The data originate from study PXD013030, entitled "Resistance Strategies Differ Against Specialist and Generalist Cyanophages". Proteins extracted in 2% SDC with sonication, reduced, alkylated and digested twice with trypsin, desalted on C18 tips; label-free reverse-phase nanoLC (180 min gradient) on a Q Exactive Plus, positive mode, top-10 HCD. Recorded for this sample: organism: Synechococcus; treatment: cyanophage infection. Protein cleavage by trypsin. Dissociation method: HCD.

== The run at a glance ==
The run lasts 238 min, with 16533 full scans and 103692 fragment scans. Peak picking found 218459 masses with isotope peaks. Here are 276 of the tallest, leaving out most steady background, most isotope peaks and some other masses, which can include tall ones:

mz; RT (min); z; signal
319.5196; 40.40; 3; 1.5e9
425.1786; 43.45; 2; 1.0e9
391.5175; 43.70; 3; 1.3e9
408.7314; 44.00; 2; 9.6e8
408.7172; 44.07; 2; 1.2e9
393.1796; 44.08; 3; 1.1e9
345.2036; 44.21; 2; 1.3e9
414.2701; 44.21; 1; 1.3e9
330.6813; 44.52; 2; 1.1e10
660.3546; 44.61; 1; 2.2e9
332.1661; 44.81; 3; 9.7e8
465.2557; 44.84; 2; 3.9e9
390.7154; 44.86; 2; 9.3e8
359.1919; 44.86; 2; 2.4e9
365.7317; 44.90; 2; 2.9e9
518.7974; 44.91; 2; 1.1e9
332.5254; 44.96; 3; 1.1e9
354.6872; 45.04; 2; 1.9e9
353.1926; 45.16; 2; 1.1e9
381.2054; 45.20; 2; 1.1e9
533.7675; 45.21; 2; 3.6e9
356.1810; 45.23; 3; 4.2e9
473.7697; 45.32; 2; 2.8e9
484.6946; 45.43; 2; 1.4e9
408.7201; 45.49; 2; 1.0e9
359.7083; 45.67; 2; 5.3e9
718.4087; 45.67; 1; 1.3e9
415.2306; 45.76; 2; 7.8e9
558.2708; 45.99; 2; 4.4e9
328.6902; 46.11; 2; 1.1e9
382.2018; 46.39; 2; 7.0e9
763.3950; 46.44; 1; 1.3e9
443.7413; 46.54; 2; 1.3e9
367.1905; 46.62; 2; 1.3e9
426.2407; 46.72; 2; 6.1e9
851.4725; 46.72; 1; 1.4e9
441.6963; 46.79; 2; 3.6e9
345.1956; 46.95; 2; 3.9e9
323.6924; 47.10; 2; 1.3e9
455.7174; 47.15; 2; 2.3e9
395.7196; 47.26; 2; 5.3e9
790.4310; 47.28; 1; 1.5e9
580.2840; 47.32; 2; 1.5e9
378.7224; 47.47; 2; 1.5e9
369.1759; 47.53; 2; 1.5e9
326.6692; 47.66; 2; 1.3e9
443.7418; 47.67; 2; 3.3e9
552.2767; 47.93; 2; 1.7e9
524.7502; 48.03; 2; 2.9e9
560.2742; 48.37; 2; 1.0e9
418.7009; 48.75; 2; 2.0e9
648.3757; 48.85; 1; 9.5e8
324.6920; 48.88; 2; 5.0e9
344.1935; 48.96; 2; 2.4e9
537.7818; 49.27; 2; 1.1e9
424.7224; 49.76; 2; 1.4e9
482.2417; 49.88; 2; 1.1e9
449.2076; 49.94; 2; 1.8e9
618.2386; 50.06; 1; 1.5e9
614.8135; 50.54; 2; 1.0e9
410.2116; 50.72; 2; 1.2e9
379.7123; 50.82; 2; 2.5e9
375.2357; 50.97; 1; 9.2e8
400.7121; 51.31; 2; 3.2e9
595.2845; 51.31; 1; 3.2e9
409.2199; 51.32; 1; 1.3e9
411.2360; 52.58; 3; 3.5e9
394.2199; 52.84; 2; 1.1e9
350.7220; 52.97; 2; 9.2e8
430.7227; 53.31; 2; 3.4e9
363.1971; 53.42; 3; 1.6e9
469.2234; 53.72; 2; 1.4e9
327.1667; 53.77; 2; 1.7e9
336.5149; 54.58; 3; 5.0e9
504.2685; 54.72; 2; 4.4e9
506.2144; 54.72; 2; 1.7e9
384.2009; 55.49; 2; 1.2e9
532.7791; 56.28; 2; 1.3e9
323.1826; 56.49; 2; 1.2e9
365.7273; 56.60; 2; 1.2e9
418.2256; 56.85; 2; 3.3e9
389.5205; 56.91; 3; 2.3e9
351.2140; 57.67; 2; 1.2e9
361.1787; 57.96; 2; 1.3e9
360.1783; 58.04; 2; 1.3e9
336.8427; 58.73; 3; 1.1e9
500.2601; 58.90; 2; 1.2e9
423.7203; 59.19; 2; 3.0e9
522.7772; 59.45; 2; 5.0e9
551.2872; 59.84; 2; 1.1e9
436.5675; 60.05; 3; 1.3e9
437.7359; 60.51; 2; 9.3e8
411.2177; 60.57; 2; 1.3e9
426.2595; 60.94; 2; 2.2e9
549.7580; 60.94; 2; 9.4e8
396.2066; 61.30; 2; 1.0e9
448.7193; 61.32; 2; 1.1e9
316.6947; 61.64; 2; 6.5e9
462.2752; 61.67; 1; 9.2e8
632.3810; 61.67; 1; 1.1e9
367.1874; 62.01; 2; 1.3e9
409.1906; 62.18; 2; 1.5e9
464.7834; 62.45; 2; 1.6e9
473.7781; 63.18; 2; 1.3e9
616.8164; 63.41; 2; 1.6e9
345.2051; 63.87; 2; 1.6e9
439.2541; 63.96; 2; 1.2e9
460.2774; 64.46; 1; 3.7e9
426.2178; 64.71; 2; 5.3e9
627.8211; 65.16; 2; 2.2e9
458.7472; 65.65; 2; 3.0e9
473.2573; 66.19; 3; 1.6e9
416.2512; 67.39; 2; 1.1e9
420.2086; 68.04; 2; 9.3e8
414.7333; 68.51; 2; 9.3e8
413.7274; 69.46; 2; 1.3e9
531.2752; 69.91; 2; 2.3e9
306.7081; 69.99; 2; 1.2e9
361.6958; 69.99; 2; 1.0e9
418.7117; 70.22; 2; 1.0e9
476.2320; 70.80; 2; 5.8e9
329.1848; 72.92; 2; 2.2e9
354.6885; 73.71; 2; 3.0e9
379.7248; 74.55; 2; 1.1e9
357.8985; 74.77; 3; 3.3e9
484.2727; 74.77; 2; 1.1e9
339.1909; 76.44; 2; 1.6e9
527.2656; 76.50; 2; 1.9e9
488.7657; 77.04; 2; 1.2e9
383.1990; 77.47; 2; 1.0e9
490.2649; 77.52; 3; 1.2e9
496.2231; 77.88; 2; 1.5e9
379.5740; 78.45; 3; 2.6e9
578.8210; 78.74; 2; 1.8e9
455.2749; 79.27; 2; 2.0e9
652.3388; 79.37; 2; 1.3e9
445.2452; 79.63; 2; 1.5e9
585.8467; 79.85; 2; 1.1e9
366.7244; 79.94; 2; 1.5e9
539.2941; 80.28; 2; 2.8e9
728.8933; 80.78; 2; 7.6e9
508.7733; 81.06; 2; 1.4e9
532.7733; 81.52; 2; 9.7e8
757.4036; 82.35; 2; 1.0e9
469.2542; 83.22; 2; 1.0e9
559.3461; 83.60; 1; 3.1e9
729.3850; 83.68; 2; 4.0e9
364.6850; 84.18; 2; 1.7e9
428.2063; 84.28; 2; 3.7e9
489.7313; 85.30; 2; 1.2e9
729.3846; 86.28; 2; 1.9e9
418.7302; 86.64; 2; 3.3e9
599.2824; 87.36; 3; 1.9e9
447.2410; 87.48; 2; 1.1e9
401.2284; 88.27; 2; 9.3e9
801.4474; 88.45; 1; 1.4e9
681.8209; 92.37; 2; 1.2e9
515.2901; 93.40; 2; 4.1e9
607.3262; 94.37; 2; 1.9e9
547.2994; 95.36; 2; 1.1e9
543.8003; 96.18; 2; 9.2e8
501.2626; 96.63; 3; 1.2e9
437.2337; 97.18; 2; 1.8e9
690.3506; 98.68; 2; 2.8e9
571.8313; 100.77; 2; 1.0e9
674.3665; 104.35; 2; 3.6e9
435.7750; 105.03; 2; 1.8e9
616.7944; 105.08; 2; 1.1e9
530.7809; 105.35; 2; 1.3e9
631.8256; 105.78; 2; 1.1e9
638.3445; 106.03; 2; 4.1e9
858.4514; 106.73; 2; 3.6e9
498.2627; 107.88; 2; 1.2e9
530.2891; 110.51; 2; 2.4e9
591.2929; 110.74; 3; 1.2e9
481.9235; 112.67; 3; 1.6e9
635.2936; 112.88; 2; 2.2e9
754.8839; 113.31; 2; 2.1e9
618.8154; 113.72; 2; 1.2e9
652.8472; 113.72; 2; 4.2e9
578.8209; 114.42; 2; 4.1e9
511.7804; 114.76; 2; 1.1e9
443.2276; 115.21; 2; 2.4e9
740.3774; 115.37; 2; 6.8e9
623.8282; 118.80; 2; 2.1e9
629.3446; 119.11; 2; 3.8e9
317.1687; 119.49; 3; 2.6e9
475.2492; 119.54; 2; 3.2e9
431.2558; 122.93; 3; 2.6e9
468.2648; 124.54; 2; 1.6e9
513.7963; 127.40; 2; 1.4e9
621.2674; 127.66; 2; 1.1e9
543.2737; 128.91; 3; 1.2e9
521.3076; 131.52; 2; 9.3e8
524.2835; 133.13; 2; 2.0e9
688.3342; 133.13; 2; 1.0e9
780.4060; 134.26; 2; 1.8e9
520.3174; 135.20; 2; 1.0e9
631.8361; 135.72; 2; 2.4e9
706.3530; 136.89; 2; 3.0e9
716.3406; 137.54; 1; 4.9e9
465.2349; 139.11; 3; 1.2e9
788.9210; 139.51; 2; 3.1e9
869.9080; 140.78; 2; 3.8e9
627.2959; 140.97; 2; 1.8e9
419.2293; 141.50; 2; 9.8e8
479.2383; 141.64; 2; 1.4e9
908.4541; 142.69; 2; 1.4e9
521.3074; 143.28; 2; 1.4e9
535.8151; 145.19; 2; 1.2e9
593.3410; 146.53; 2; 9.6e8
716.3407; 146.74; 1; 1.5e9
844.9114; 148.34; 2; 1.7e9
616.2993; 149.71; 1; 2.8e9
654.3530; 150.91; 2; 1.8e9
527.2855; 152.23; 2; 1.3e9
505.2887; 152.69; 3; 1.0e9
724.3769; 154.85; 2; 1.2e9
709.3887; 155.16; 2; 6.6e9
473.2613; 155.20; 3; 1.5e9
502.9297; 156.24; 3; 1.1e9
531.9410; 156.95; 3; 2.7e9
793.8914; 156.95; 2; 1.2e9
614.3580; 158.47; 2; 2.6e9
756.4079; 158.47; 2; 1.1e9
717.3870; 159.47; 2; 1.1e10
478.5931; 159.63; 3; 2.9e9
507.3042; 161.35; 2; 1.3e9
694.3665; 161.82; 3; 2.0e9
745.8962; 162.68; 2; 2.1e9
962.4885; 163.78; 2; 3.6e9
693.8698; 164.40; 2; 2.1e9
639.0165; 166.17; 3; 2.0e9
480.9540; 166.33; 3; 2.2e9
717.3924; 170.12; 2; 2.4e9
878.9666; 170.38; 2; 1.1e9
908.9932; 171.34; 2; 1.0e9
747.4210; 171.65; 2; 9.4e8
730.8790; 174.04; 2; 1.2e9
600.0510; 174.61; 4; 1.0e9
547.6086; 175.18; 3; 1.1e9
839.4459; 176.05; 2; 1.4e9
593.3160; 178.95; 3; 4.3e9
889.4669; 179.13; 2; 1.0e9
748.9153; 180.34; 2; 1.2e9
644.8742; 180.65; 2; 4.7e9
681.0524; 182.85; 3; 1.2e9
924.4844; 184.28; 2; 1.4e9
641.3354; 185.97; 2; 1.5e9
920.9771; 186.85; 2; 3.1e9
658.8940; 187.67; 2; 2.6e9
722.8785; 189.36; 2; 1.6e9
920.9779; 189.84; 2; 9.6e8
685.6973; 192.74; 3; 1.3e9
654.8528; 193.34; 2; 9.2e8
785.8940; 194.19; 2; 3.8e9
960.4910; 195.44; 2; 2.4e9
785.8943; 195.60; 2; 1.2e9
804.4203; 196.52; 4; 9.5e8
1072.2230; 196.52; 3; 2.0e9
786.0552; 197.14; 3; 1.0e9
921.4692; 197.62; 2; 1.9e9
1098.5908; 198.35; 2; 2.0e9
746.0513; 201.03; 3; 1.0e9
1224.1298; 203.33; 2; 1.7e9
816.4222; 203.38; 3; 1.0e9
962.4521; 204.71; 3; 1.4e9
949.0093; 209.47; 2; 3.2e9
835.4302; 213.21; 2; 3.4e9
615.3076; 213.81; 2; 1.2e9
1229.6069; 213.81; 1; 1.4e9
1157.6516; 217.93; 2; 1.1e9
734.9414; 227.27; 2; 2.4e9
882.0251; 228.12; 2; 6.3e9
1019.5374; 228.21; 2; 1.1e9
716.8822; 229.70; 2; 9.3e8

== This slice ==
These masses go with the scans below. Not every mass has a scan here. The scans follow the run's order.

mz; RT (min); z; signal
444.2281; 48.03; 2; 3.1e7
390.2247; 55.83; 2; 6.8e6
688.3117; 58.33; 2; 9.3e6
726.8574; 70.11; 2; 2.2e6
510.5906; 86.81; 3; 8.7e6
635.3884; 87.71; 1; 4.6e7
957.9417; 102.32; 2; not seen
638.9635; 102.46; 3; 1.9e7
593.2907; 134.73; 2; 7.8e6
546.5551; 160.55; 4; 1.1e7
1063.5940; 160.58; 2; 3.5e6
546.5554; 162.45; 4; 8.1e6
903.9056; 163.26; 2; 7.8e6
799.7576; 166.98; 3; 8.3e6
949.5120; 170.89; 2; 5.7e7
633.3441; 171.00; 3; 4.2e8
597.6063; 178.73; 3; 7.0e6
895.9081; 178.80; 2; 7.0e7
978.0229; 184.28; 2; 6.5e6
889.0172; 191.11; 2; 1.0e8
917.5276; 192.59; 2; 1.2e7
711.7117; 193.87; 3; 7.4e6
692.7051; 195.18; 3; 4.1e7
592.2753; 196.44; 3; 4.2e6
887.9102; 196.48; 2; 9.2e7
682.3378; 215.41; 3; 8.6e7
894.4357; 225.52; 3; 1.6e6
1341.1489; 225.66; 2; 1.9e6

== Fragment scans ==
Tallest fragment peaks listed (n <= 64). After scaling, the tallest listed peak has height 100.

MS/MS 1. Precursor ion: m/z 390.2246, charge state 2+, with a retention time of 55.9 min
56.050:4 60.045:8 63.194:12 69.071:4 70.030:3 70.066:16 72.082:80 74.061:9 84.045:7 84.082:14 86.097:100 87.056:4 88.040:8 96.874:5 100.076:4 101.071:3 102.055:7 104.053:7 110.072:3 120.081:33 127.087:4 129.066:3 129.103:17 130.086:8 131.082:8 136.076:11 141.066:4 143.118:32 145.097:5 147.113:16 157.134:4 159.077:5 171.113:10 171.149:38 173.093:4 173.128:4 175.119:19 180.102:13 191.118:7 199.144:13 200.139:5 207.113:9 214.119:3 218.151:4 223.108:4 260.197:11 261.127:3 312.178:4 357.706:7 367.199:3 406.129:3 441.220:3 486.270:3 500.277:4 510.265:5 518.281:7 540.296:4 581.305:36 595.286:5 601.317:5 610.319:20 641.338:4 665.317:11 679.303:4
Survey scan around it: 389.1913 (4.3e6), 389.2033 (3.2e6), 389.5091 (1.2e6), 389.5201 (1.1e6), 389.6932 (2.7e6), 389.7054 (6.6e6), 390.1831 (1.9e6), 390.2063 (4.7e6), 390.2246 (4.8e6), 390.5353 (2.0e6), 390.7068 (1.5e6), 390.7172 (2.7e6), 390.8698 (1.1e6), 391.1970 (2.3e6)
Peak assignments:
175.119	y1 +R
510.265	y4 +YTA
581.305	y5 +A
199.144	b2 +VV
171.149	a2
72.082	imm V
74.061	imm T
136.076	imm Y
Likeliest peptide: VVAYTAR, probability 85%; alternatively other, probability 15%

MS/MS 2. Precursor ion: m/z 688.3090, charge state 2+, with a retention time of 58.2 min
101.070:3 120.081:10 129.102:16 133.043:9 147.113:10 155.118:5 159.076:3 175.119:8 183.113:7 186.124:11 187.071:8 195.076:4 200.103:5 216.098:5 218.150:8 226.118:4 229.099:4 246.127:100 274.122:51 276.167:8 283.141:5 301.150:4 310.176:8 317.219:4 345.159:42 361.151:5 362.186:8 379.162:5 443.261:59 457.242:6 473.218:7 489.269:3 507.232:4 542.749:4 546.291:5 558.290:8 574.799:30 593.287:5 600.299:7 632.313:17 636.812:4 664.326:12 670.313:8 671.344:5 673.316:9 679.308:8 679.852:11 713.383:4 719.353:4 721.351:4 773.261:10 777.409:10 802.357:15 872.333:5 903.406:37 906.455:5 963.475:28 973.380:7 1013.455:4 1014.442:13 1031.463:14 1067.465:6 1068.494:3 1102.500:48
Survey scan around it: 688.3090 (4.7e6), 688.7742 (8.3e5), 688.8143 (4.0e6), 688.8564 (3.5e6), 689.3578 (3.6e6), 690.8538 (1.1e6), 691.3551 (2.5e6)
Peak assignments:
147.113	y1 +K
218.150	y2 +A
443.261	y4 +PQ
558.290	y5 +D
673.316	y6 +D
802.357	y7 +E
903.406	y8 +T
1031.463	y9 +Q
1102.500	y10 +A
274.122	b2 +C[+57.0215]L
345.159	b3 +A
473.218	b4 +Q
129.102	y1-H2O
1013.455	y9-H2O
1014.442	y9-NH3
507.232	y9-H2O^2
542.749	y10-H2O^2
133.043	a1
246.127	a2
679.308	prec-H2O^2
200.103	internal AQ
226.118	internal PQ
283.141	internal AQT-H2O
301.150	internal AQT
101.070	imm Q
Likeliest peptide: C[+57.0215]LAQTEDDPQAK, probability 90%

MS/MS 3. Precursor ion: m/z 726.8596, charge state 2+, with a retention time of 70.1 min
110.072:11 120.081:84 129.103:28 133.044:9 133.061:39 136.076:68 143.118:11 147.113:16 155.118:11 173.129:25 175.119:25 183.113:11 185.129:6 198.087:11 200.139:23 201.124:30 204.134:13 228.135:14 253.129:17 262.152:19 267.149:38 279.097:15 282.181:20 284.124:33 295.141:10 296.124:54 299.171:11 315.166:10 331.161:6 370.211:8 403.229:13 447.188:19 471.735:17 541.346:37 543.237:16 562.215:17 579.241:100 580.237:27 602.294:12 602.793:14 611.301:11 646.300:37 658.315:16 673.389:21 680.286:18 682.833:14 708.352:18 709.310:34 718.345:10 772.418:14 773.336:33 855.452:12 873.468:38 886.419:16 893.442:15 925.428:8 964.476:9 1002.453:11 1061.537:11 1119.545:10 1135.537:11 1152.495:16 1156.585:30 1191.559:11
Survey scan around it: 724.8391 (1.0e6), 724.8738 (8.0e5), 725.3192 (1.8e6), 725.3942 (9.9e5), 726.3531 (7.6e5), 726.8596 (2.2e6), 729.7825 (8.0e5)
Peak assignments:
133.061	y1 +N
296.124	y2 +Y
579.241	y5 +PGE
680.286	y6 +T
201.124	b2 +VT
772.418	b7
873.468	b8 +T
1156.585	b11 +PGE
279.097	y2-NH3
562.215	y5-NH3
183.113	b2-H2O
282.181	b3-H2O
855.452	b8-H2O
173.129	a2
284.124	internal PGE
447.188	internal PGEY
136.076	imm Y
Likeliest peptide: VTVSKQETPGEYN at M+1, probability 99%

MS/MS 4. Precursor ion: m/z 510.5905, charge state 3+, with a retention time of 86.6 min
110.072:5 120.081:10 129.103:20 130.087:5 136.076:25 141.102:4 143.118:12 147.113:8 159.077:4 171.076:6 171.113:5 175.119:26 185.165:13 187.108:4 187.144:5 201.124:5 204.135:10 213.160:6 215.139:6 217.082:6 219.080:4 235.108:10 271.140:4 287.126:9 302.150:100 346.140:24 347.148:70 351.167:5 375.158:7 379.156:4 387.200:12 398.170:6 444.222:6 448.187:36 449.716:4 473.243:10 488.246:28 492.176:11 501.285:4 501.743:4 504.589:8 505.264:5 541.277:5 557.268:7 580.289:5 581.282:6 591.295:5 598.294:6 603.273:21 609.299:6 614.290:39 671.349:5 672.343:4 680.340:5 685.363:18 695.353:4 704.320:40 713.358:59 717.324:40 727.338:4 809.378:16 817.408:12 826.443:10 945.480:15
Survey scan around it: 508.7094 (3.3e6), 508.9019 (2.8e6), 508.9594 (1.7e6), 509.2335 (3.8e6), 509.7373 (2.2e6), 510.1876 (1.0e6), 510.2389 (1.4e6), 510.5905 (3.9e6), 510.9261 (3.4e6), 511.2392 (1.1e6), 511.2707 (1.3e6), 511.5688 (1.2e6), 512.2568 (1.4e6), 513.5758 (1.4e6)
Peak assignments:
175.119	y1 +R
387.200	y3 +PD
488.246	y4 +T
603.273	y5 +D
704.320	y6 +T
817.408	y7 +I
580.289	y11^2
557.268	b5
614.290	b6 +G
713.358	b7 +V
826.443	b8 +I
120.081	b2-NH3^2
695.353	b7-H2O
685.363	a7
504.589	prec-H2O^3
Likeliest peptide: RVDADGVITDTPDR, probability 99%

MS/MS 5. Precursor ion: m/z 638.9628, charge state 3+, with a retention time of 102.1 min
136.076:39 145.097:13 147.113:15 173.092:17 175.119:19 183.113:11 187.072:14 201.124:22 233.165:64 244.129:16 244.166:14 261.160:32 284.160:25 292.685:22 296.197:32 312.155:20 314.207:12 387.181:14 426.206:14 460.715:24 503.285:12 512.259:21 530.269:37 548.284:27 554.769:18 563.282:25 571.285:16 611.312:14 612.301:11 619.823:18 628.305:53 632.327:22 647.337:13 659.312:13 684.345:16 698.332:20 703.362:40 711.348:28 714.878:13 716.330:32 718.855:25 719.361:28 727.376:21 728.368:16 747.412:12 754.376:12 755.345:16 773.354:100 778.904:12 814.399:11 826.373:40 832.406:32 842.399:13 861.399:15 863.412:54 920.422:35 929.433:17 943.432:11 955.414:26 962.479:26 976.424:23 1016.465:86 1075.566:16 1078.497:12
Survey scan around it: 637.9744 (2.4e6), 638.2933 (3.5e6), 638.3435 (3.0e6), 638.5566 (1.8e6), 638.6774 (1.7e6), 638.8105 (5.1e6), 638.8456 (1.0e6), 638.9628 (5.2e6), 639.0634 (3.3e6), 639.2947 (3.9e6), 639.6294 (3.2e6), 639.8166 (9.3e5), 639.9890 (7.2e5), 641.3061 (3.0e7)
Peak assignments:
147.113	y1 +K
503.285	y4 +DLQ
632.327	y5 +E
703.362	y6 +A
832.406	y7 +E
548.284	b4
711.348	b5 +Y
826.373	b6 +D
955.414	b7 +E
814.399	y7-H2O
943.432	y8-NH3
530.269	b4-H2O
136.076	imm Y
Likeliest peptide: YREVYDEQEAEDLQK, probability 99%

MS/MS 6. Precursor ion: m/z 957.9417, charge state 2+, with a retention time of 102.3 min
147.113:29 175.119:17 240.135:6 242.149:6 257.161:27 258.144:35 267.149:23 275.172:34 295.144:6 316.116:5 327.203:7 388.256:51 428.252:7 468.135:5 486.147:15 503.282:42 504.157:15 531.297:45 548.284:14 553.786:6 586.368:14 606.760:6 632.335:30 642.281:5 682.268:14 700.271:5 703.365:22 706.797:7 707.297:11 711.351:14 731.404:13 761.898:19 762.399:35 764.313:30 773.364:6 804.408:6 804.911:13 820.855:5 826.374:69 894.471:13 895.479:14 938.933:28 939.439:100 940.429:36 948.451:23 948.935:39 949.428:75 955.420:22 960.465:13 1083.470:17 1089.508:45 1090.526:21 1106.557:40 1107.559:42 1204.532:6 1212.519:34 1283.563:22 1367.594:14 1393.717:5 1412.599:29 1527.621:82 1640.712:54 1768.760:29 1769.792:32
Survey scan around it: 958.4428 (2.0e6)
The same neutral mass as scan 5, at another charge and at about the same time. Recurring here: scan 5's b4, b5, b6, b7, y1, y4, y5 and y6.
Peak assignments:
147.113	y1 +K
275.172	y2 +Q
388.256	y3 +L
503.282	y4 +D
632.335	y5 +E
703.365	y6 +A
960.465	y8 +QE
1089.508	y9 +E
1204.532	y10 +D
1367.594	y11 +Y
548.284	b4
711.351	b5 +Y
826.374	b6 +D
955.420	b7 +E
1083.470	b8 +Q
1212.519	b9 +E
606.760	b9^2
1283.563	b10 +A
642.281	b10^2
1412.599	b11 +E
706.797	b11^2
1527.621	b12 +D
764.313	b12^2
1640.712	b13 +L
820.855	b13^2
1768.760	b14 +Q
257.161	y2-H2O
258.144	y2-NH3
948.935	prec-H2O^2
949.428	prec-NH3^2
242.149	internal LQ
316.116	internal AED
707.297	b11^2 13C
Likeliest peptide: YREVYDEQEAEDLQK, probability 99%

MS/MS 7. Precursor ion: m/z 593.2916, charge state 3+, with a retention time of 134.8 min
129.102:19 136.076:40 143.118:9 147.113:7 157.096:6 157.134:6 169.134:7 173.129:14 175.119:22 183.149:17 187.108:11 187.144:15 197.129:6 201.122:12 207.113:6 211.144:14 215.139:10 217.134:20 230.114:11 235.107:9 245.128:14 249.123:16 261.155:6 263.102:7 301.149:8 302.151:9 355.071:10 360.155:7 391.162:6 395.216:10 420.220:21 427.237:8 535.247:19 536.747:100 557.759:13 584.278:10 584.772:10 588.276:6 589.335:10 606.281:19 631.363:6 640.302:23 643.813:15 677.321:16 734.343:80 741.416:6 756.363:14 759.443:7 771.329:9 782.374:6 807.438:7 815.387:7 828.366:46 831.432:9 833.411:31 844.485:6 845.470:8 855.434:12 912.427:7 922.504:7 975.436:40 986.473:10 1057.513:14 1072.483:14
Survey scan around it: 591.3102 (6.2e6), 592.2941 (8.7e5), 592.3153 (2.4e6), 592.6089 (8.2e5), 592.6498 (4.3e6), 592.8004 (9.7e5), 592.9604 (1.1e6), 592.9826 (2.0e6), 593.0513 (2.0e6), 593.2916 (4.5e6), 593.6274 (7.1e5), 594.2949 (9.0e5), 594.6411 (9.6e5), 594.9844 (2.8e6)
Peak assignments:
147.113	y1 +K
261.155	y3 +GG
756.363	y7
855.434	y8 +V
986.473	y9 +M
1057.513	y10 +A
643.813	y12^2 +TQ
129.102	y1-H2O
187.108	y2-NH3
584.278	y11-H2O^2
584.772	y11-NH3^2
360.155	b3-H2O
249.123	a2
Likeliest peptide: EFTITQAMVEQHTGGK at M+1, probability 90%

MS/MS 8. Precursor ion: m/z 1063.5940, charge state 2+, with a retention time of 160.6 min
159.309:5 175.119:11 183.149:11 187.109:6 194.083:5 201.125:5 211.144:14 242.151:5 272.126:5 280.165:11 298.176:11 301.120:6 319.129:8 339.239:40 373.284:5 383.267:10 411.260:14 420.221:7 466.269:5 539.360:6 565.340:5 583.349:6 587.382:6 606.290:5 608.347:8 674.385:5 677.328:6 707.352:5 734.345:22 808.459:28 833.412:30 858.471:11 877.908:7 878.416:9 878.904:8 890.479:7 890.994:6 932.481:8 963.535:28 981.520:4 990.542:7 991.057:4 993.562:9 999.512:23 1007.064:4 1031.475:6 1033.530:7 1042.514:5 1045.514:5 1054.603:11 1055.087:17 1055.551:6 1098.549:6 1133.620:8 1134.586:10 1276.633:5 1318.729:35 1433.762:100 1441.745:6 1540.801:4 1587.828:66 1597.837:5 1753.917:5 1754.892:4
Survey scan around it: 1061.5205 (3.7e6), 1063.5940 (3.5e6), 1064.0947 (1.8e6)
Peak assignments:
373.284	y3 +LLK
587.382	y5 +VD
993.562	y8 +YKD
1318.729	y11 +PID
1433.762	y12 +D
1587.828	y14 +PG
858.471	y15^2 +K
963.535	y17^2 +PI
1007.064	y18^2 +S
201.125	b2 +LS
298.176	b3 +P
411.260	b4 +I
539.360	b5 +K
808.459	b8 +PGD
1133.620	b11 +PID
1753.917	b16
990.542	b18^2 +LL
280.165	b3-H2O
981.520	b18-H2O^2
383.267	a4
1054.603	prec-H2O^2
1055.087	prec-NH3^2
183.149	internal PI-CO
211.144	internal PI
339.239	internal PIK
608.347	internal PIKPGD
Likeliest peptide: LSPIKPGDPIDYKDVDLLK, probability 99%

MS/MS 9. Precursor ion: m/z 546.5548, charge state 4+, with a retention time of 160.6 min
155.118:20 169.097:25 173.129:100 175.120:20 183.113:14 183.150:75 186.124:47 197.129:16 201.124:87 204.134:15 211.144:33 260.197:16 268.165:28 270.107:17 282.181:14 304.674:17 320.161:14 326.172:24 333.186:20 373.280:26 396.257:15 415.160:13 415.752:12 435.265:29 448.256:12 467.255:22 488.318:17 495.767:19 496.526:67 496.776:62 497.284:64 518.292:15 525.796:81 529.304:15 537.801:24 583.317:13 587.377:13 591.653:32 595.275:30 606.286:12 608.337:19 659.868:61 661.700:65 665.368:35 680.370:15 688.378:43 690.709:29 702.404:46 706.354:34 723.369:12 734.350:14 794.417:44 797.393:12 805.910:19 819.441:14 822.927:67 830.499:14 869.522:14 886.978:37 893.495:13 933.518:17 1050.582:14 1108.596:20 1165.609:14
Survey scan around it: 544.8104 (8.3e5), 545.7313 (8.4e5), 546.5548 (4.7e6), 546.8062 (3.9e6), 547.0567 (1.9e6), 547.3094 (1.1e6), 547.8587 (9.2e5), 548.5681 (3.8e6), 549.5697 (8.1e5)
Peak assignments: no ion series assigned
Likeliest peptide: not identified

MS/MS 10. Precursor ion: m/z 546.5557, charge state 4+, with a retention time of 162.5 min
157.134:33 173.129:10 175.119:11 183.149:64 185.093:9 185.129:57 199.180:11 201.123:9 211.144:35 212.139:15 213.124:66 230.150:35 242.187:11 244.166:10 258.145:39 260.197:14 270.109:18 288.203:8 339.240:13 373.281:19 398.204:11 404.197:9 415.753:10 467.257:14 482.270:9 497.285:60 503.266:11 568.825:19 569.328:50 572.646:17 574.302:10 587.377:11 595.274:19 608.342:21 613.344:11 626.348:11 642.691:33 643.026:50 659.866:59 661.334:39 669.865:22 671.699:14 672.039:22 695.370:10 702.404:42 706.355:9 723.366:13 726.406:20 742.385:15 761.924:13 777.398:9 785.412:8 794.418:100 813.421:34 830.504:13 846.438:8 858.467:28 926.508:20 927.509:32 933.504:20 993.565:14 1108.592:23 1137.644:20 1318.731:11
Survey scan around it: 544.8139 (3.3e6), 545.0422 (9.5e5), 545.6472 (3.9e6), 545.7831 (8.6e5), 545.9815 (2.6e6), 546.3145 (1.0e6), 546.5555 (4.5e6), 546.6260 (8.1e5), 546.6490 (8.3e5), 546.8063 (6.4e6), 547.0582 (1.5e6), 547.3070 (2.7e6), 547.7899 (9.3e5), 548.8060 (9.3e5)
Against scan 8, this peptide measures about 57.02 Da heavier. Recurring here: scan 8's y3, y5, y8, y11 and y15^2. Moved by the same mass: that scan's b2 to 258.145.
Peak assignments:
260.197	y2 +LK
373.281	y3 +L
587.377	y5 +VD
702.404	y6 +D
830.504	y7 +K
415.753	y7^2
993.565	y8 +Y
497.285	y8^2
1108.592	y9 +D
1318.731	y11 +PI
659.866	y11^2
794.418	y14^2 +PGD
858.467	y15^2 +K
572.646	y15^3
642.691	y17^3 +PI
482.270	y17^4
671.699	y18^3 +S
258.145	b2 +[+57.0215]-LS
242.187	y2-H2O
785.412	y14-H2O^2
230.150	a2
270.109	internal PGD
339.240	internal PIK
398.204	internal KPGD
595.274	internal PGDPID
608.342	internal PIKPGD
643.026	y17^3 13C
672.039	y18^3 13C
Likeliest peptide: [+57.0215]-LSPIKPGDPIDYKDVDLLK, probability 70%; alternatively LSPIK[+57.0215]PGDPIDYKDVDLLK, probability 5%; alternatively other, probability 25%
Too few site-determining ions to place the modification firmly.

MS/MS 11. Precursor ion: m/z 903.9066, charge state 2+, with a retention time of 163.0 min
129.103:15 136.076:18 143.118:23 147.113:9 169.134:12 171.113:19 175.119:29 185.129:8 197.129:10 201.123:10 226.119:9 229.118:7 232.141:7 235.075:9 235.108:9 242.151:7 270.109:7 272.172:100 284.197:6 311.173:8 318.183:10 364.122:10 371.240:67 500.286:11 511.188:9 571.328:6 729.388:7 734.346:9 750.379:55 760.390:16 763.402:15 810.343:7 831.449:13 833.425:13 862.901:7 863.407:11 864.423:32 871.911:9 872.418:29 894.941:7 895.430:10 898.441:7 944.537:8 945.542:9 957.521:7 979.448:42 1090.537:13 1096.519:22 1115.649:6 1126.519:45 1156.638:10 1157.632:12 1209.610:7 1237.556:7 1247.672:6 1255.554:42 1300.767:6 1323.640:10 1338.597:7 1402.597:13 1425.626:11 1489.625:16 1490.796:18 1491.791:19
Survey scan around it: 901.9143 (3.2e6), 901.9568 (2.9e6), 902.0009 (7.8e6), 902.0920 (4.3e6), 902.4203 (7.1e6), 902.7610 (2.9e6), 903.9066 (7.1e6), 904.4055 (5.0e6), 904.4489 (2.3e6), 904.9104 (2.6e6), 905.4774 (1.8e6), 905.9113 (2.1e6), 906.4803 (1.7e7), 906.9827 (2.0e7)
Peak assignments: no ion series assigned
Likeliest peptide: none found

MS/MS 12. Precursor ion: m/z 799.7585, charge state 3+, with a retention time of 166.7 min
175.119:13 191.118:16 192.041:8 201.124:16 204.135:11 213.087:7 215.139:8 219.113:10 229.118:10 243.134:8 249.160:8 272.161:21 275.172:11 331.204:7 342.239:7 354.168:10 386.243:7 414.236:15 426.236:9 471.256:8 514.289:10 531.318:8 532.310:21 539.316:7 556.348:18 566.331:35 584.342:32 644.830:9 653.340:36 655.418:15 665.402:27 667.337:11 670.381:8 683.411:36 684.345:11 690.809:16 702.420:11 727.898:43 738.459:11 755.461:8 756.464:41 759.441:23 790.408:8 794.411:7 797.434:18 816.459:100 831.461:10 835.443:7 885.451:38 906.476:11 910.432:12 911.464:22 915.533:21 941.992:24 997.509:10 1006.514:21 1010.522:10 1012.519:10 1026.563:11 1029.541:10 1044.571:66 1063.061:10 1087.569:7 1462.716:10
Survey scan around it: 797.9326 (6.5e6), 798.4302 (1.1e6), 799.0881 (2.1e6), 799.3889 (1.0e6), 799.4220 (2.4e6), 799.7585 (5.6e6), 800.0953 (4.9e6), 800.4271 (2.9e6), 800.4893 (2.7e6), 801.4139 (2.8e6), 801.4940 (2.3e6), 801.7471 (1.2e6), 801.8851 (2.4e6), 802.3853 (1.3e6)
Peak assignments:
175.119	y1 +R
727.898	y13^2
885.451	y16^2 +GEE
941.992	y17^2 +L
1006.514	y18^2 +E
1063.061	y19^2 +L
272.161	b3 +SAL
514.289	b5 +LE
997.509	y18-H2O^2
Likeliest peptide: SALLELGEEPPHTHVLNDLVGR at M+1, probability 90%

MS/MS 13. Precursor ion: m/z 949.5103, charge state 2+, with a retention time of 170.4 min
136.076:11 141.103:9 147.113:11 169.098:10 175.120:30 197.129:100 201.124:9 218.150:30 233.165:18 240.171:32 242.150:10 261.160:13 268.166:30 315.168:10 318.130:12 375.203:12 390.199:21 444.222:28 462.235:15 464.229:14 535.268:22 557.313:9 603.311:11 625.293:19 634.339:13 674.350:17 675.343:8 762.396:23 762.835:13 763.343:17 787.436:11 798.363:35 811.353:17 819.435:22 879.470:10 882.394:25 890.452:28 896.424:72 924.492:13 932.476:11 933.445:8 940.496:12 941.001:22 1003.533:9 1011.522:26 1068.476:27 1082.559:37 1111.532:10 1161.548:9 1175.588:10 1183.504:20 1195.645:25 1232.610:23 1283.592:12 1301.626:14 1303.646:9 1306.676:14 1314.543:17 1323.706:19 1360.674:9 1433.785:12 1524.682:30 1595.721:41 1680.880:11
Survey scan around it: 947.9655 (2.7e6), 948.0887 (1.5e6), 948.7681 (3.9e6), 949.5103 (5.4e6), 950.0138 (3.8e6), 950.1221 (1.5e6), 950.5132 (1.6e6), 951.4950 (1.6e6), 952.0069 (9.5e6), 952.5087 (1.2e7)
Peak assignments:
147.113	y1 +K
218.150	y2 +A
390.199	y4 +GD
603.311	y6 +NV
674.350	y7 +A
787.436	y8 +L
924.492	y9 +H
1011.522	y10 +S
1082.559	y11 +A
1195.645	y12 +L
1323.706	y13 +Q
819.435	y16^2 +NSL
261.160	b2 +FI
375.203	b3 +N
462.235	b4 +S
1680.880	b16
201.124	y2-NH3
315.168	y3-H2O
1306.676	y13-NH3
444.222	b4-H2O
557.313	b5-H2O
233.165	a2
941.001	prec-NH3^2
Likeliest peptide: FINSLQLASHLANVGDAK, probability 99%

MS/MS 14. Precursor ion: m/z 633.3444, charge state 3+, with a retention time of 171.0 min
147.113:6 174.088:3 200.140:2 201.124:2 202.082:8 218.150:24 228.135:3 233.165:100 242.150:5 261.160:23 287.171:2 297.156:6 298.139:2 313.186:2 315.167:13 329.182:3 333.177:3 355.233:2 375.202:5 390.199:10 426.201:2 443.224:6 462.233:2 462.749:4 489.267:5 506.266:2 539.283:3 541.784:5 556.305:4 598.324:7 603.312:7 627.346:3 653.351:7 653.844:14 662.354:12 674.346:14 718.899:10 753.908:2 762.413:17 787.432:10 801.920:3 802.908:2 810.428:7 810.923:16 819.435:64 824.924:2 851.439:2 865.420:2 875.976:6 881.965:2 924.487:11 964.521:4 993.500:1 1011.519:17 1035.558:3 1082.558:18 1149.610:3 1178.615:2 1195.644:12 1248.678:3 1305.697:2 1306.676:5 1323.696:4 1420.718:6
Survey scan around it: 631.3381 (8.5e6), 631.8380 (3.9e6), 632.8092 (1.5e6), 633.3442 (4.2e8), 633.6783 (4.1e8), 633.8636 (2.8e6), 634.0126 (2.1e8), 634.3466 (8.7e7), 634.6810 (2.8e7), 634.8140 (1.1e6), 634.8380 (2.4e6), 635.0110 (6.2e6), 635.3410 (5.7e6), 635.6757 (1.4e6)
The same neutral mass as scan 13, in a different charge state. Shared peaks include that scan's y7, y8, y9, y10, y11, y12, y13 and y16^2.
Peak assignments:
147.113	y1 +K
218.150	y2 +A
333.177	y3 +D
390.199	y4 +G
489.267	y5 +V
603.312	y6 +N
674.346	y7 +A
787.432	y8 +L
924.487	y9 +H
462.749	y9^2
1011.519	y10 +S
506.266	y10^2
1082.558	y11 +A
541.784	y11^2
1195.644	y12 +L
598.324	y12^2
1323.696	y13 +Q
662.354	y13^2
718.899	y14^2 +L
762.413	y15^2 +S
819.435	y16^2 +N
875.976	y17^2 +I
261.160	b2 +FI
375.202	b3 +N
462.233	b4 +S
200.140	y2-H2O
201.124	y2-NH3
315.167	y3-H2O
1178.615	y12-NH3
1305.697	y13-H2O
1306.676	y13-NH3
653.351	y13-H2O^2
653.844	y13-NH3^2
810.428	y16-H2O^2
810.923	y16-NH3^2
233.165	a2
627.346	prec-H2O^3
174.088	internal NS-CO
202.082	internal NS
228.135	internal IN
242.150	internal LQ
313.186	internal QLA
329.182	internal SLQ
355.233	internal LQL
443.224	internal NSLQ
Likeliest peptide: FINSLQLASHLANVGDAK, probability 99%

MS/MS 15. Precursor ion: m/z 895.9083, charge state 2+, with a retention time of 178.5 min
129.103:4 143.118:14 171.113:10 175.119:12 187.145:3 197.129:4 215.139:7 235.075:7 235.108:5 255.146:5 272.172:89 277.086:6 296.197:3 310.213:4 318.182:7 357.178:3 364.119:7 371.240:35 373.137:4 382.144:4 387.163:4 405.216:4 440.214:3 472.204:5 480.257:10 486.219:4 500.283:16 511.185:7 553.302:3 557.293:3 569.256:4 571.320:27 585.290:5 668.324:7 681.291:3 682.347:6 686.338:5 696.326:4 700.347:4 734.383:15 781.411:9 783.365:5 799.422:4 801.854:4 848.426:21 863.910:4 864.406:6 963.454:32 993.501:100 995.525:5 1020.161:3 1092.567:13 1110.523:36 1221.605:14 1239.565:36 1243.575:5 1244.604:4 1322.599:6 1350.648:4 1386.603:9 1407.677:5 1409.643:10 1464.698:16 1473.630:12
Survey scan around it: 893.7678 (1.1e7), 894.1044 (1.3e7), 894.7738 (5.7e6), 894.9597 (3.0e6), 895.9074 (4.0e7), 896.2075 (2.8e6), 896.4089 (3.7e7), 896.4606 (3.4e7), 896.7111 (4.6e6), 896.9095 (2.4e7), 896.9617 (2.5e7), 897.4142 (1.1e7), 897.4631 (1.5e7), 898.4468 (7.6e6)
Peak assignments:
175.119	y1 +R
272.172	y2 +P
371.240	y3 +V
500.283	y4 +E
571.320	y5 +A
734.383	y6 +Y
848.426	y7 +N
963.454	y8 +D
1110.523	y9 +F
1239.565	y10 +E
1386.603	y11 +M[+15.9949]
1473.630	y12 +S
171.113	b2 +GI
318.182	b3 +F
405.216	b4 +S
681.291	b6 +M[+15.9949]E
255.146	y2-NH3
1322.599	y11-CH4SO
1409.643	y12-CH4SO
801.854	y13-H2O^2
143.118	a2
863.910	prec-CH4SO^2
197.129	internal VP
235.075	internal SM[+15.9949]
235.108	internal FS
277.086	internal M[+15.9949]E
364.119	internal SM[+15.9949]E
382.144	internal FSM[+15.9949]
511.185	internal FSM[+15.9949]E
864.406	prec-CH4SO^2 13C
Likeliest peptide: GIFSM[+15.9949]EFDNYAEVPR, probability 99%
Probable second peptide in the scan: LTIGGEEVPLSTDGTFR [z=2] - b2 215.139, y4 480.257, b7 700.347, y7 783.365, b8 799.422, y9 993.501, y10 1092.567, y11 1221.605, y12 1350.648, y13 1407.677, y14 1464.698

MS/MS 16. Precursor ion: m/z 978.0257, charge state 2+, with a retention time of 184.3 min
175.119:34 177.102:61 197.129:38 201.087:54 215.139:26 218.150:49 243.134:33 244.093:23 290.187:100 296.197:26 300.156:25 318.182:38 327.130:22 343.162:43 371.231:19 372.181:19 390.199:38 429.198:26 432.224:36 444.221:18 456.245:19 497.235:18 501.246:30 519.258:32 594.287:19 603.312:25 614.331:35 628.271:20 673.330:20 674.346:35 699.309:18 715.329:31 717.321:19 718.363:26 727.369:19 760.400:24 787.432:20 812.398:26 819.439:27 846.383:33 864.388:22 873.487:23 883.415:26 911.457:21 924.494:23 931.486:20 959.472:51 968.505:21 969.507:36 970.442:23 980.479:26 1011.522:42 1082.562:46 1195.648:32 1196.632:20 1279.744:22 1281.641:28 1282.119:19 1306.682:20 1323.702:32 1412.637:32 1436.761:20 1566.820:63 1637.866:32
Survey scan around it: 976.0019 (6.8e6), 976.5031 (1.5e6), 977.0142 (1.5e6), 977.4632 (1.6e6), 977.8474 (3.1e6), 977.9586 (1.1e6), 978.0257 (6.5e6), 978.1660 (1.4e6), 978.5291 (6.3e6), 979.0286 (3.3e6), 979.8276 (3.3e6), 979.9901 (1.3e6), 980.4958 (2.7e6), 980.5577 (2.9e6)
Relative to scan 14, the neutral mass is about 57.03 Da heavier. The peaks in common include that scan's y7, y8, y9, y10, y11, y12, y13 and y16^2. Moved by the same mass: scan 14's b2 to 318.182, b3 to 432.224, b4 to 519.258.
Peak assignments:
218.150	y2 +AK
390.199	y4 +GD
603.312	y6 +NV
674.346	y7 +A
787.432	y8 +L
924.494	y9 +H
1011.522	y10 +S
1082.562	y11 +A
1195.648	y12 +L
1323.702	y13 +Q
1637.866	y16 +NSL
819.439	y16^2
318.182	b2 +[+57.0215]-FI
432.224	b3 +N
519.258	b4 +S
760.400	b6 +LQ
873.487	b7 +L
1306.682	y13-NH3
501.246	b4-H2O
614.331	b5-H2O
177.102	a1
290.187	a2
969.507	prec-NH3^2
244.093	internal GDA
343.162	internal VGDA
Likeliest peptide: [+57.0215]-FINSLQLASHLANVGDAK, probability 70%; alternatively other, probability 30%

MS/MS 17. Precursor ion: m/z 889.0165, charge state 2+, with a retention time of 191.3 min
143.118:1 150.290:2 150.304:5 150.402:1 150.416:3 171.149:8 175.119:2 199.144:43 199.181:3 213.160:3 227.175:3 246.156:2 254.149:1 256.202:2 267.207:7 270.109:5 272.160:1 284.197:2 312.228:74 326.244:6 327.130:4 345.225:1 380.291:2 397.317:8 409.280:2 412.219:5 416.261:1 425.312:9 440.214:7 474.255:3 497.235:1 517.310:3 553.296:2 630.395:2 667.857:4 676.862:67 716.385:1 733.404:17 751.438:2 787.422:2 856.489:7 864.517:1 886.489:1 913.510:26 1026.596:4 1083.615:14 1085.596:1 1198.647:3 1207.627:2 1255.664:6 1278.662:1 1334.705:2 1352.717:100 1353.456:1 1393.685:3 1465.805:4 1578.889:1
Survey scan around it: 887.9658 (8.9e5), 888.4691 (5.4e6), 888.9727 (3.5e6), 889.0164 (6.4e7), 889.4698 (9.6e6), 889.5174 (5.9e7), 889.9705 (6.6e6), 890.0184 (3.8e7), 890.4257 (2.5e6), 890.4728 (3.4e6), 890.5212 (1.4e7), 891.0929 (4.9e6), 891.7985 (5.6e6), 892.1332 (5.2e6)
Peak assignments:
175.119	y1 +R
246.156	y2 +A
345.225	y3 +V
416.261	y4 +A
517.310	y5 +T
630.395	y6 +I
856.489	y8 +PE
913.510	y9 +G
1026.596	y10 +I
1083.615	y11 +G
1198.647	y12 +D
1255.664	y13 +G
1352.717	y14 +P
676.862	y14^2
1465.805	y15 +L
733.404	y15^2
1578.889	y16 +L
199.144	b2 +VV
312.228	b3 +L
425.312	b4 +L
751.438	b8
864.517	b9 +I
1334.705	y14-H2O
667.857	y14-H2O^2
171.149	a2
397.317	a4
199.181	internal LL-CO
213.160	internal VL
227.175	internal LL
254.149	internal TAV-H2O
270.109	internal PGD
272.160	internal TAV
326.244	internal VLL
327.130	internal PGDG
440.214	internal PGDGI
497.235	internal PGDGIG
Likeliest peptide: VVLLPGDGIGPEITAVAR, probability 99%

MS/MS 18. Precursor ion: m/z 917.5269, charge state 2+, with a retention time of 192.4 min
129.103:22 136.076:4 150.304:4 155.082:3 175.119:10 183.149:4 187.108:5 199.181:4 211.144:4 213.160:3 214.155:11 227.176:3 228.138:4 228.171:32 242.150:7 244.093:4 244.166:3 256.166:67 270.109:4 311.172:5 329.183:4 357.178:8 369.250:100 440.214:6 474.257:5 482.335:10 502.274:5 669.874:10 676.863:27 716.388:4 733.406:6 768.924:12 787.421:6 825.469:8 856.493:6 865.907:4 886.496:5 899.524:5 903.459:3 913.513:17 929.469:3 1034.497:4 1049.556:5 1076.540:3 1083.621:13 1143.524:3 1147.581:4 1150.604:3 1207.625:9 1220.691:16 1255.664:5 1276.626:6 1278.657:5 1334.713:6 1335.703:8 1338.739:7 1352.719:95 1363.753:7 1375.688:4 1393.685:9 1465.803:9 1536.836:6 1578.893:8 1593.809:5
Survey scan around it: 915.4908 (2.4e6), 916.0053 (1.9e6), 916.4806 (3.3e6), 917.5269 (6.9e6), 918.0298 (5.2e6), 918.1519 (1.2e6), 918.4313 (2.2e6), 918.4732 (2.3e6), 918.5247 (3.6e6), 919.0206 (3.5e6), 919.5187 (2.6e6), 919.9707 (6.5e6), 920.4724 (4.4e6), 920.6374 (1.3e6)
Peak assignments:
175.119	y1 +R
856.493	y8
913.513	y9 +G
1083.621	y11 +GI
1255.664	y13 +GD
1352.719	y14 +P
676.863	y14^2
1465.803	y15 +L
733.406	y15^2
1578.893	y16 +L
256.166	b2 +[+57.0215]-VV
369.250	b3 +L
482.335	b4 +L
1334.713	y14-H2O
1335.703	y14-NH3
129.103	a1
228.171	a2
155.082	internal PG
183.149	internal LP-CO
199.181	internal LL-CO
211.144	internal LP
213.160	internal VL
227.176	internal LL
242.150	internal AVA
270.109	internal PGD
440.214	internal PGDGI
Likeliest peptide: [+57.0215]-VVLLPGDGIGPEITAVAR, probability 40%; alternatively other, probability 60%

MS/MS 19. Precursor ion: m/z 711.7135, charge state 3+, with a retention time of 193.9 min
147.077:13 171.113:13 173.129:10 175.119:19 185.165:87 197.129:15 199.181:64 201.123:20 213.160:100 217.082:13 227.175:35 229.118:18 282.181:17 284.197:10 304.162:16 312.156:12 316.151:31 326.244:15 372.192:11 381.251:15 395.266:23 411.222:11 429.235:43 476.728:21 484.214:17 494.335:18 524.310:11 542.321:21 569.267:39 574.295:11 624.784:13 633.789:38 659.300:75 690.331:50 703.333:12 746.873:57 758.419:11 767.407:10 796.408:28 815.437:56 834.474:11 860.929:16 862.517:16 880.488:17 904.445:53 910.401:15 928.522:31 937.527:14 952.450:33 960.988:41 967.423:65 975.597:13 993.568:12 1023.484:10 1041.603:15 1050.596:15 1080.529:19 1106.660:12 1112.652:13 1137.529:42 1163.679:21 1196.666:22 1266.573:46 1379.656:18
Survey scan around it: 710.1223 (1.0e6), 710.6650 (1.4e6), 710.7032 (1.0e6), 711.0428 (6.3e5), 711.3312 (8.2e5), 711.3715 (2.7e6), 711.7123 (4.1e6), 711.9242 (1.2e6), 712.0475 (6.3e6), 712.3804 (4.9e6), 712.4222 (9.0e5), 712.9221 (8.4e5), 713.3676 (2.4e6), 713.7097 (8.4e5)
Peak assignments:
175.119	y1 +R
304.162	y2 +E
659.300	y5 +PEE
910.401	y7 +GH[+57.0215]
967.423	y8 +G
484.214	y8^2
1137.529	y10 +GI
569.267	y10^2
1266.573	y11 +E
633.789	y11^2
1379.656	y12 +I
690.331	y12^2
746.873	y13^2 +L
796.408	y14^2 +V
860.929	y15^2 +E
904.445	y16^2 +S
960.988	y17^2 +I
213.160	b2 +VL
326.244	b3 +I
542.321	b5 +SE
624.784	y11-H2O^2
395.266	b4-H2O
524.310	b5-H2O
185.165	a2
171.113	internal GI
173.129	internal IS-CO
199.181	internal LI-CO
201.123	internal IS
217.082	internal SE
227.175	internal LI
229.118	internal EV
316.151	internal SEV
429.235	internal ISEV
Likeliest peptide: VLISEVLIEGIGGH[+57.0215]PEEER, probability 75%; alternatively other, probability 25%

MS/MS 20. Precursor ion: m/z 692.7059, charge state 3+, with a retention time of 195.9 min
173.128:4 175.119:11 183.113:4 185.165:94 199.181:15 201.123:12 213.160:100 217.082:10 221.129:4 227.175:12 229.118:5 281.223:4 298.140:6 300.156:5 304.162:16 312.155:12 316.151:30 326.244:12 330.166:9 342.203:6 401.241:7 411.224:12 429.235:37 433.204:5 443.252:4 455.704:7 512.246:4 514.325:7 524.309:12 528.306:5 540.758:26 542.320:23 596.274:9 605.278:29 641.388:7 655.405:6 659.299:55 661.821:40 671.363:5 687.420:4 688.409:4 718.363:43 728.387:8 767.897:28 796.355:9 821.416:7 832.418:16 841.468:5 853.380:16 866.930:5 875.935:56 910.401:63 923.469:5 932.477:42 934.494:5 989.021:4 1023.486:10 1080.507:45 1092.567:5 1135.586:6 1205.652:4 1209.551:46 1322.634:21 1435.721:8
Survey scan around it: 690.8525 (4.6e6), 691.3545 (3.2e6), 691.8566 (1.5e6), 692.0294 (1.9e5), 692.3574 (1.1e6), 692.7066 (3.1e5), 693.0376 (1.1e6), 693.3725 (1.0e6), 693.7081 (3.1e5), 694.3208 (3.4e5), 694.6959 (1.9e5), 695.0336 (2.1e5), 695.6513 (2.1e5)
Peak assignments:
175.119	y1 +R
304.162	y2 +E
433.204	y3 +E
659.299	y5 +PE
796.355	y6 +H
853.380	y7 +G
910.401	y8 +G
455.704	y8^2
1023.486	y9 +I
512.246	y9^2
1080.507	y10 +G
540.758	y10^2
1209.551	y11 +E
605.278	y11^2
1322.634	y12 +I
661.821	y12^2
1435.721	y13 +L
718.363	y13^2
767.897	y14^2 +V
832.418	y15^2 +E
875.935	y16^2 +S
932.477	y17^2 +I
989.021	y18^2 +L
213.160	b2 +VL
326.244	b3 +I
542.320	b5 +SE
641.388	b6 +V
596.274	y11-H2O^2
866.930	y16-H2O^2
923.469	y17-H2O^2
524.309	b5-H2O
185.165	a2
514.325	a5
173.128	internal IS-CO
183.113	internal IS-H2O
199.181	internal LI-CO
201.123	internal IS
217.082	internal SE
227.175	internal LI
229.118	internal EV
298.140	internal SEV-H2O
300.156	internal IEG
312.155	internal ISE-H2O
316.151	internal SEV
330.166	internal ISE
342.203	internal EVL
429.235	internal ISEV
443.252	internal LISE
Likeliest peptide: VLISEVLIEGIGGHPEEER, probability 99%

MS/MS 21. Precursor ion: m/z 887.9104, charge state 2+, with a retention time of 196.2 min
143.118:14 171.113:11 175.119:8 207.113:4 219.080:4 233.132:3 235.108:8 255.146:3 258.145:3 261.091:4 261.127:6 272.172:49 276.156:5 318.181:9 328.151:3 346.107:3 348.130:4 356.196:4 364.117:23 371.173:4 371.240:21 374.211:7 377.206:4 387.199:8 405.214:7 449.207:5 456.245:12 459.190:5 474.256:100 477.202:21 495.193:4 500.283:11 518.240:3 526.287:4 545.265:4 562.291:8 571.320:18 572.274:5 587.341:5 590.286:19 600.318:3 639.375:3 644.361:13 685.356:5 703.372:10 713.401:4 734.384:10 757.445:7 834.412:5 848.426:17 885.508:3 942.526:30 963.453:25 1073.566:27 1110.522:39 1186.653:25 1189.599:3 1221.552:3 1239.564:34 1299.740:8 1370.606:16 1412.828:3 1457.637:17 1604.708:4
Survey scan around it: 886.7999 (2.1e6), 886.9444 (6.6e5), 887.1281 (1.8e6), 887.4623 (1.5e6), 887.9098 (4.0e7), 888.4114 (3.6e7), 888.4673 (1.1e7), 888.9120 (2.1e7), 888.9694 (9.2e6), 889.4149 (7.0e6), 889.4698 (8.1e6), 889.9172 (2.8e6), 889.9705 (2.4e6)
Compared with scan 15, the neutral mass is about 16.00 Da lighter. Shared peaks include scan 15's y3, y4, y5, y6, y7, y8, y9 and y10. Shifted by that mass: that scan's y11 to 1370.606, y12 to 1457.637.
Peak assignments:
175.119	y1 +R
272.172	y2 +P
371.240	y3 +V
500.283	y4 +E
571.320	y5 +A
734.384	y6 +Y
848.426	y7 +N
963.453	y8 +D
1110.522	y9 +F
1239.564	y10 +E
1370.606	y11 +M
1457.637	y12 +S
1604.708	y13 +F
171.113	b2 +GI
318.181	b3 +F
405.214	b4 +S
255.146	y2-NH3
1221.552	y10-H2O
387.199	b4-H2O
518.240	b5-H2O
143.118	a2
207.113	internal FS-CO
219.080	internal SM
235.108	internal FS
261.091	internal ME
495.193	internal FSME
Likeliest peptide: GIFSMEFDNYAEVPR, probability 99%
Probable second peptide in the scan: SEM[+15.9949]LLLMGQLGIPTEK [z=2] - y2 276.156, b3 364.117, y3 377.206, y4 474.256, b4 477.202, y5 587.341, b5 590.286, y6 644.361, b6 703.372, y7 757.445, b7 834.412, y8 885.508, y9 942.526, y10 1073.566, y11 1186.653, b11 1189.599, y12 1299.740, y13 1412.828

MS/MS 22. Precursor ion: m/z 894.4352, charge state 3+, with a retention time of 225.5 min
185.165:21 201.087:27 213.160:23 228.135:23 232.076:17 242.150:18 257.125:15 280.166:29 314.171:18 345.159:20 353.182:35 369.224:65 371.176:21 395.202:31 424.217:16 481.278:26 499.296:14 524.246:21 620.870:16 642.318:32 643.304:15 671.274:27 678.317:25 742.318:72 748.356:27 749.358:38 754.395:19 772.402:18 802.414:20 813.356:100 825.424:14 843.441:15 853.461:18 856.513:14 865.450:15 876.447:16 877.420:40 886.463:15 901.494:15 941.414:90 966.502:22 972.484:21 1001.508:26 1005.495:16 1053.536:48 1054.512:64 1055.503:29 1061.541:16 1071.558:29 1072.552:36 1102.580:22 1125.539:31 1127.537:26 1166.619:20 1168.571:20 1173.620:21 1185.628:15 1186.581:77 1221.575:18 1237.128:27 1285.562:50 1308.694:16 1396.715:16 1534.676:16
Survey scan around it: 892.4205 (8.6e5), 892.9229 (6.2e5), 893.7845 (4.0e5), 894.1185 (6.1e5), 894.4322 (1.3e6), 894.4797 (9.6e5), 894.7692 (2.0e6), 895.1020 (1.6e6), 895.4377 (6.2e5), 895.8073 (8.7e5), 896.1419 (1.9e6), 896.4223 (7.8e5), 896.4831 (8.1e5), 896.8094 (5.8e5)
Peak assignments:
395.202	y3 +GYR
524.246	y4 +E
671.274	y5 +M[+15.9949]
742.318	y6 +A
813.356	y7 +A
941.414	y8 +Q
1054.512	y9 +L
1125.539	y10 +A
1285.562	y11 +C[+57.0215]
748.356	y13^2 +PI
228.135	b3 +GLG
772.402	b8
843.441	b9 +A
972.484	b10 +E
1071.558	b11 +V
1186.581	b12 +D
1396.715	b14 +PI
678.317	y6-CH4SO
749.358	y7-CH4SO
877.420	y8-CH4SO
1061.541	y10-CH4SO
1221.575	y11-CH4SO
481.278	b6-H2O
754.395	b8-H2O
825.424	b9-H2O
1053.536	b11-H2O
1168.571	b12-H2O
201.087	internal AE
232.076	internal C[+57.0215]A
242.150	internal LQ
314.171	internal IAE
345.159	internal C[+57.0215]IA
371.176	internal PIC[+57.0215]
1072.552	b11 13C
Likeliest peptide: GLGATVC[+57.0215]IAEVDPIC[+57.0215]ALQAAM[+15.9949]EGYR, probability 99%

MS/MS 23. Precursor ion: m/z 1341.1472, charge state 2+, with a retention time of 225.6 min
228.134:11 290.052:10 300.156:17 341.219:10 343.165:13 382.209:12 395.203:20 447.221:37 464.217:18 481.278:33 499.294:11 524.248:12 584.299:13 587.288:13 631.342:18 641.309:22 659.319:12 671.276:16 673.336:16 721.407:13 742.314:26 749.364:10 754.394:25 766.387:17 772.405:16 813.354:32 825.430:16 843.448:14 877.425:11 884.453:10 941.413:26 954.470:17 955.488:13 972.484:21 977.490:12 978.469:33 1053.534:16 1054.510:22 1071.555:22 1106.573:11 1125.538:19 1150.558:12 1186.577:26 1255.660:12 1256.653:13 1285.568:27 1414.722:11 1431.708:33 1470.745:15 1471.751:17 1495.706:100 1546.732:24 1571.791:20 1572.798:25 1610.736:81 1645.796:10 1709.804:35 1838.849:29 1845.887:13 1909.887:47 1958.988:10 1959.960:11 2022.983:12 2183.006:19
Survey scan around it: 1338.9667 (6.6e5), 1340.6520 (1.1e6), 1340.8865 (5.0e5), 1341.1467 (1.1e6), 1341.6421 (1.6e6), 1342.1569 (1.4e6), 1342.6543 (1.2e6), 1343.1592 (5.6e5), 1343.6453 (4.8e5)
Same neutral mass as scan 22, at another charge and at about the same time. Shared peaks include that scan's y4, y5, y6, y7, y8, y9, y10 and y11.
Peak assignments:
395.203	y3 +GYR
524.248	y4 +E
671.276	y5 +M[+15.9949]
742.314	y6 +A
813.354	y7 +A
941.413	y8 +Q
1054.510	y9 +L
1125.538	y10 +A
1285.568	y11 +C[+57.0215]
1495.706	y13 +PI
1610.736	y14 +D
1709.804	y15 +V
1838.849	y16 +E
1909.887	y17 +A
2022.983	y18 +I
2183.006	y19 +C[+57.0215]
228.134	b3 +GLG
499.294	b6 +ATV
659.319	b7 +C[+57.0215]
772.405	b8 +I
843.448	b9 +A
972.484	b10 +E
1071.555	b11 +V
1186.577	b12 +D
749.364	y7-CH4SO
1431.708	y13-CH4SO
1546.732	y14-CH4SO
1645.796	y15-CH4SO
1845.887	y17-CH4SO
382.209	b5-H2O
481.278	b6-H2O
641.309	b7-H2O
754.394	b8-H2O
825.430	b9-H2O
954.470	b10-H2O
1053.534	b11-H2O
300.156	internal AEV
Likeliest peptide: GLGATVC[+57.0215]IAEVDPIC[+57.0215]ALQAAM[+15.9949]EGYR, probability 99%

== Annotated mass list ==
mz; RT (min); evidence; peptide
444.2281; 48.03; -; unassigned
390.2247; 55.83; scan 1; VVAYTAR
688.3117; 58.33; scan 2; C[+57.0215]LAQTEDDPQAK
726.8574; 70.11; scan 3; VTVSKQETPGEYN at M+1
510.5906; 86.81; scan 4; RVDADGVITDTPDR
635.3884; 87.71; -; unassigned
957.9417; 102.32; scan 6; YREVYDEQEAEDLQK
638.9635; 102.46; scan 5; YREVYDEQEAEDLQK
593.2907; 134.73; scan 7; EFTITQAMVEQHTGGK at M+1
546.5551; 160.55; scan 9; unassigned
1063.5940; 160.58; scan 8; LSPIKPGDPIDYKDVDLLK
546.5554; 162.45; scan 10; [+57.0215]-LSPIKPGDPIDYKDVDLLK (uncertain)
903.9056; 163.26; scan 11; unassigned
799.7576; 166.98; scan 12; SALLELGEEPPHTHVLNDLVGR at M+1
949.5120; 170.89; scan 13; FINSLQLASHLANVGDAK
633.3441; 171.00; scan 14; FINSLQLASHLANVGDAK
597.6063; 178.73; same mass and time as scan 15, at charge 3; GIFSM[+15.9949]EFDNYAEVPR
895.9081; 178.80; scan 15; GIFSM[+15.9949]EFDNYAEVPR
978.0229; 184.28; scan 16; [+57.0215]-FINSLQLASHLANVGDAK (uncertain)
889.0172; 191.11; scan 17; VVLLPGDGIGPEITAVAR
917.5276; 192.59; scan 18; [+57.0215]-VVLLPGDGIGPEITAVAR (only a guess)
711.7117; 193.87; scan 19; VLISEVLIEGIGGH[+57.0215]PEEER (uncertain)
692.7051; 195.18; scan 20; VLISEVLIEGIGGHPEEER
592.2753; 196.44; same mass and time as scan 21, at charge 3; GIFSMEFDNYAEVPR
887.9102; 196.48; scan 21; GIFSMEFDNYAEVPR
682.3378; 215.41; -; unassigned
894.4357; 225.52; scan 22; GLGATVC[+57.0215]IAEVDPIC[+57.0215]ALQAAM[+15.9949]EGYR
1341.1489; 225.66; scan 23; GLGATVC[+57.0215]IAEVDPIC[+57.0215]ALQAAM[+15.9949]EGYR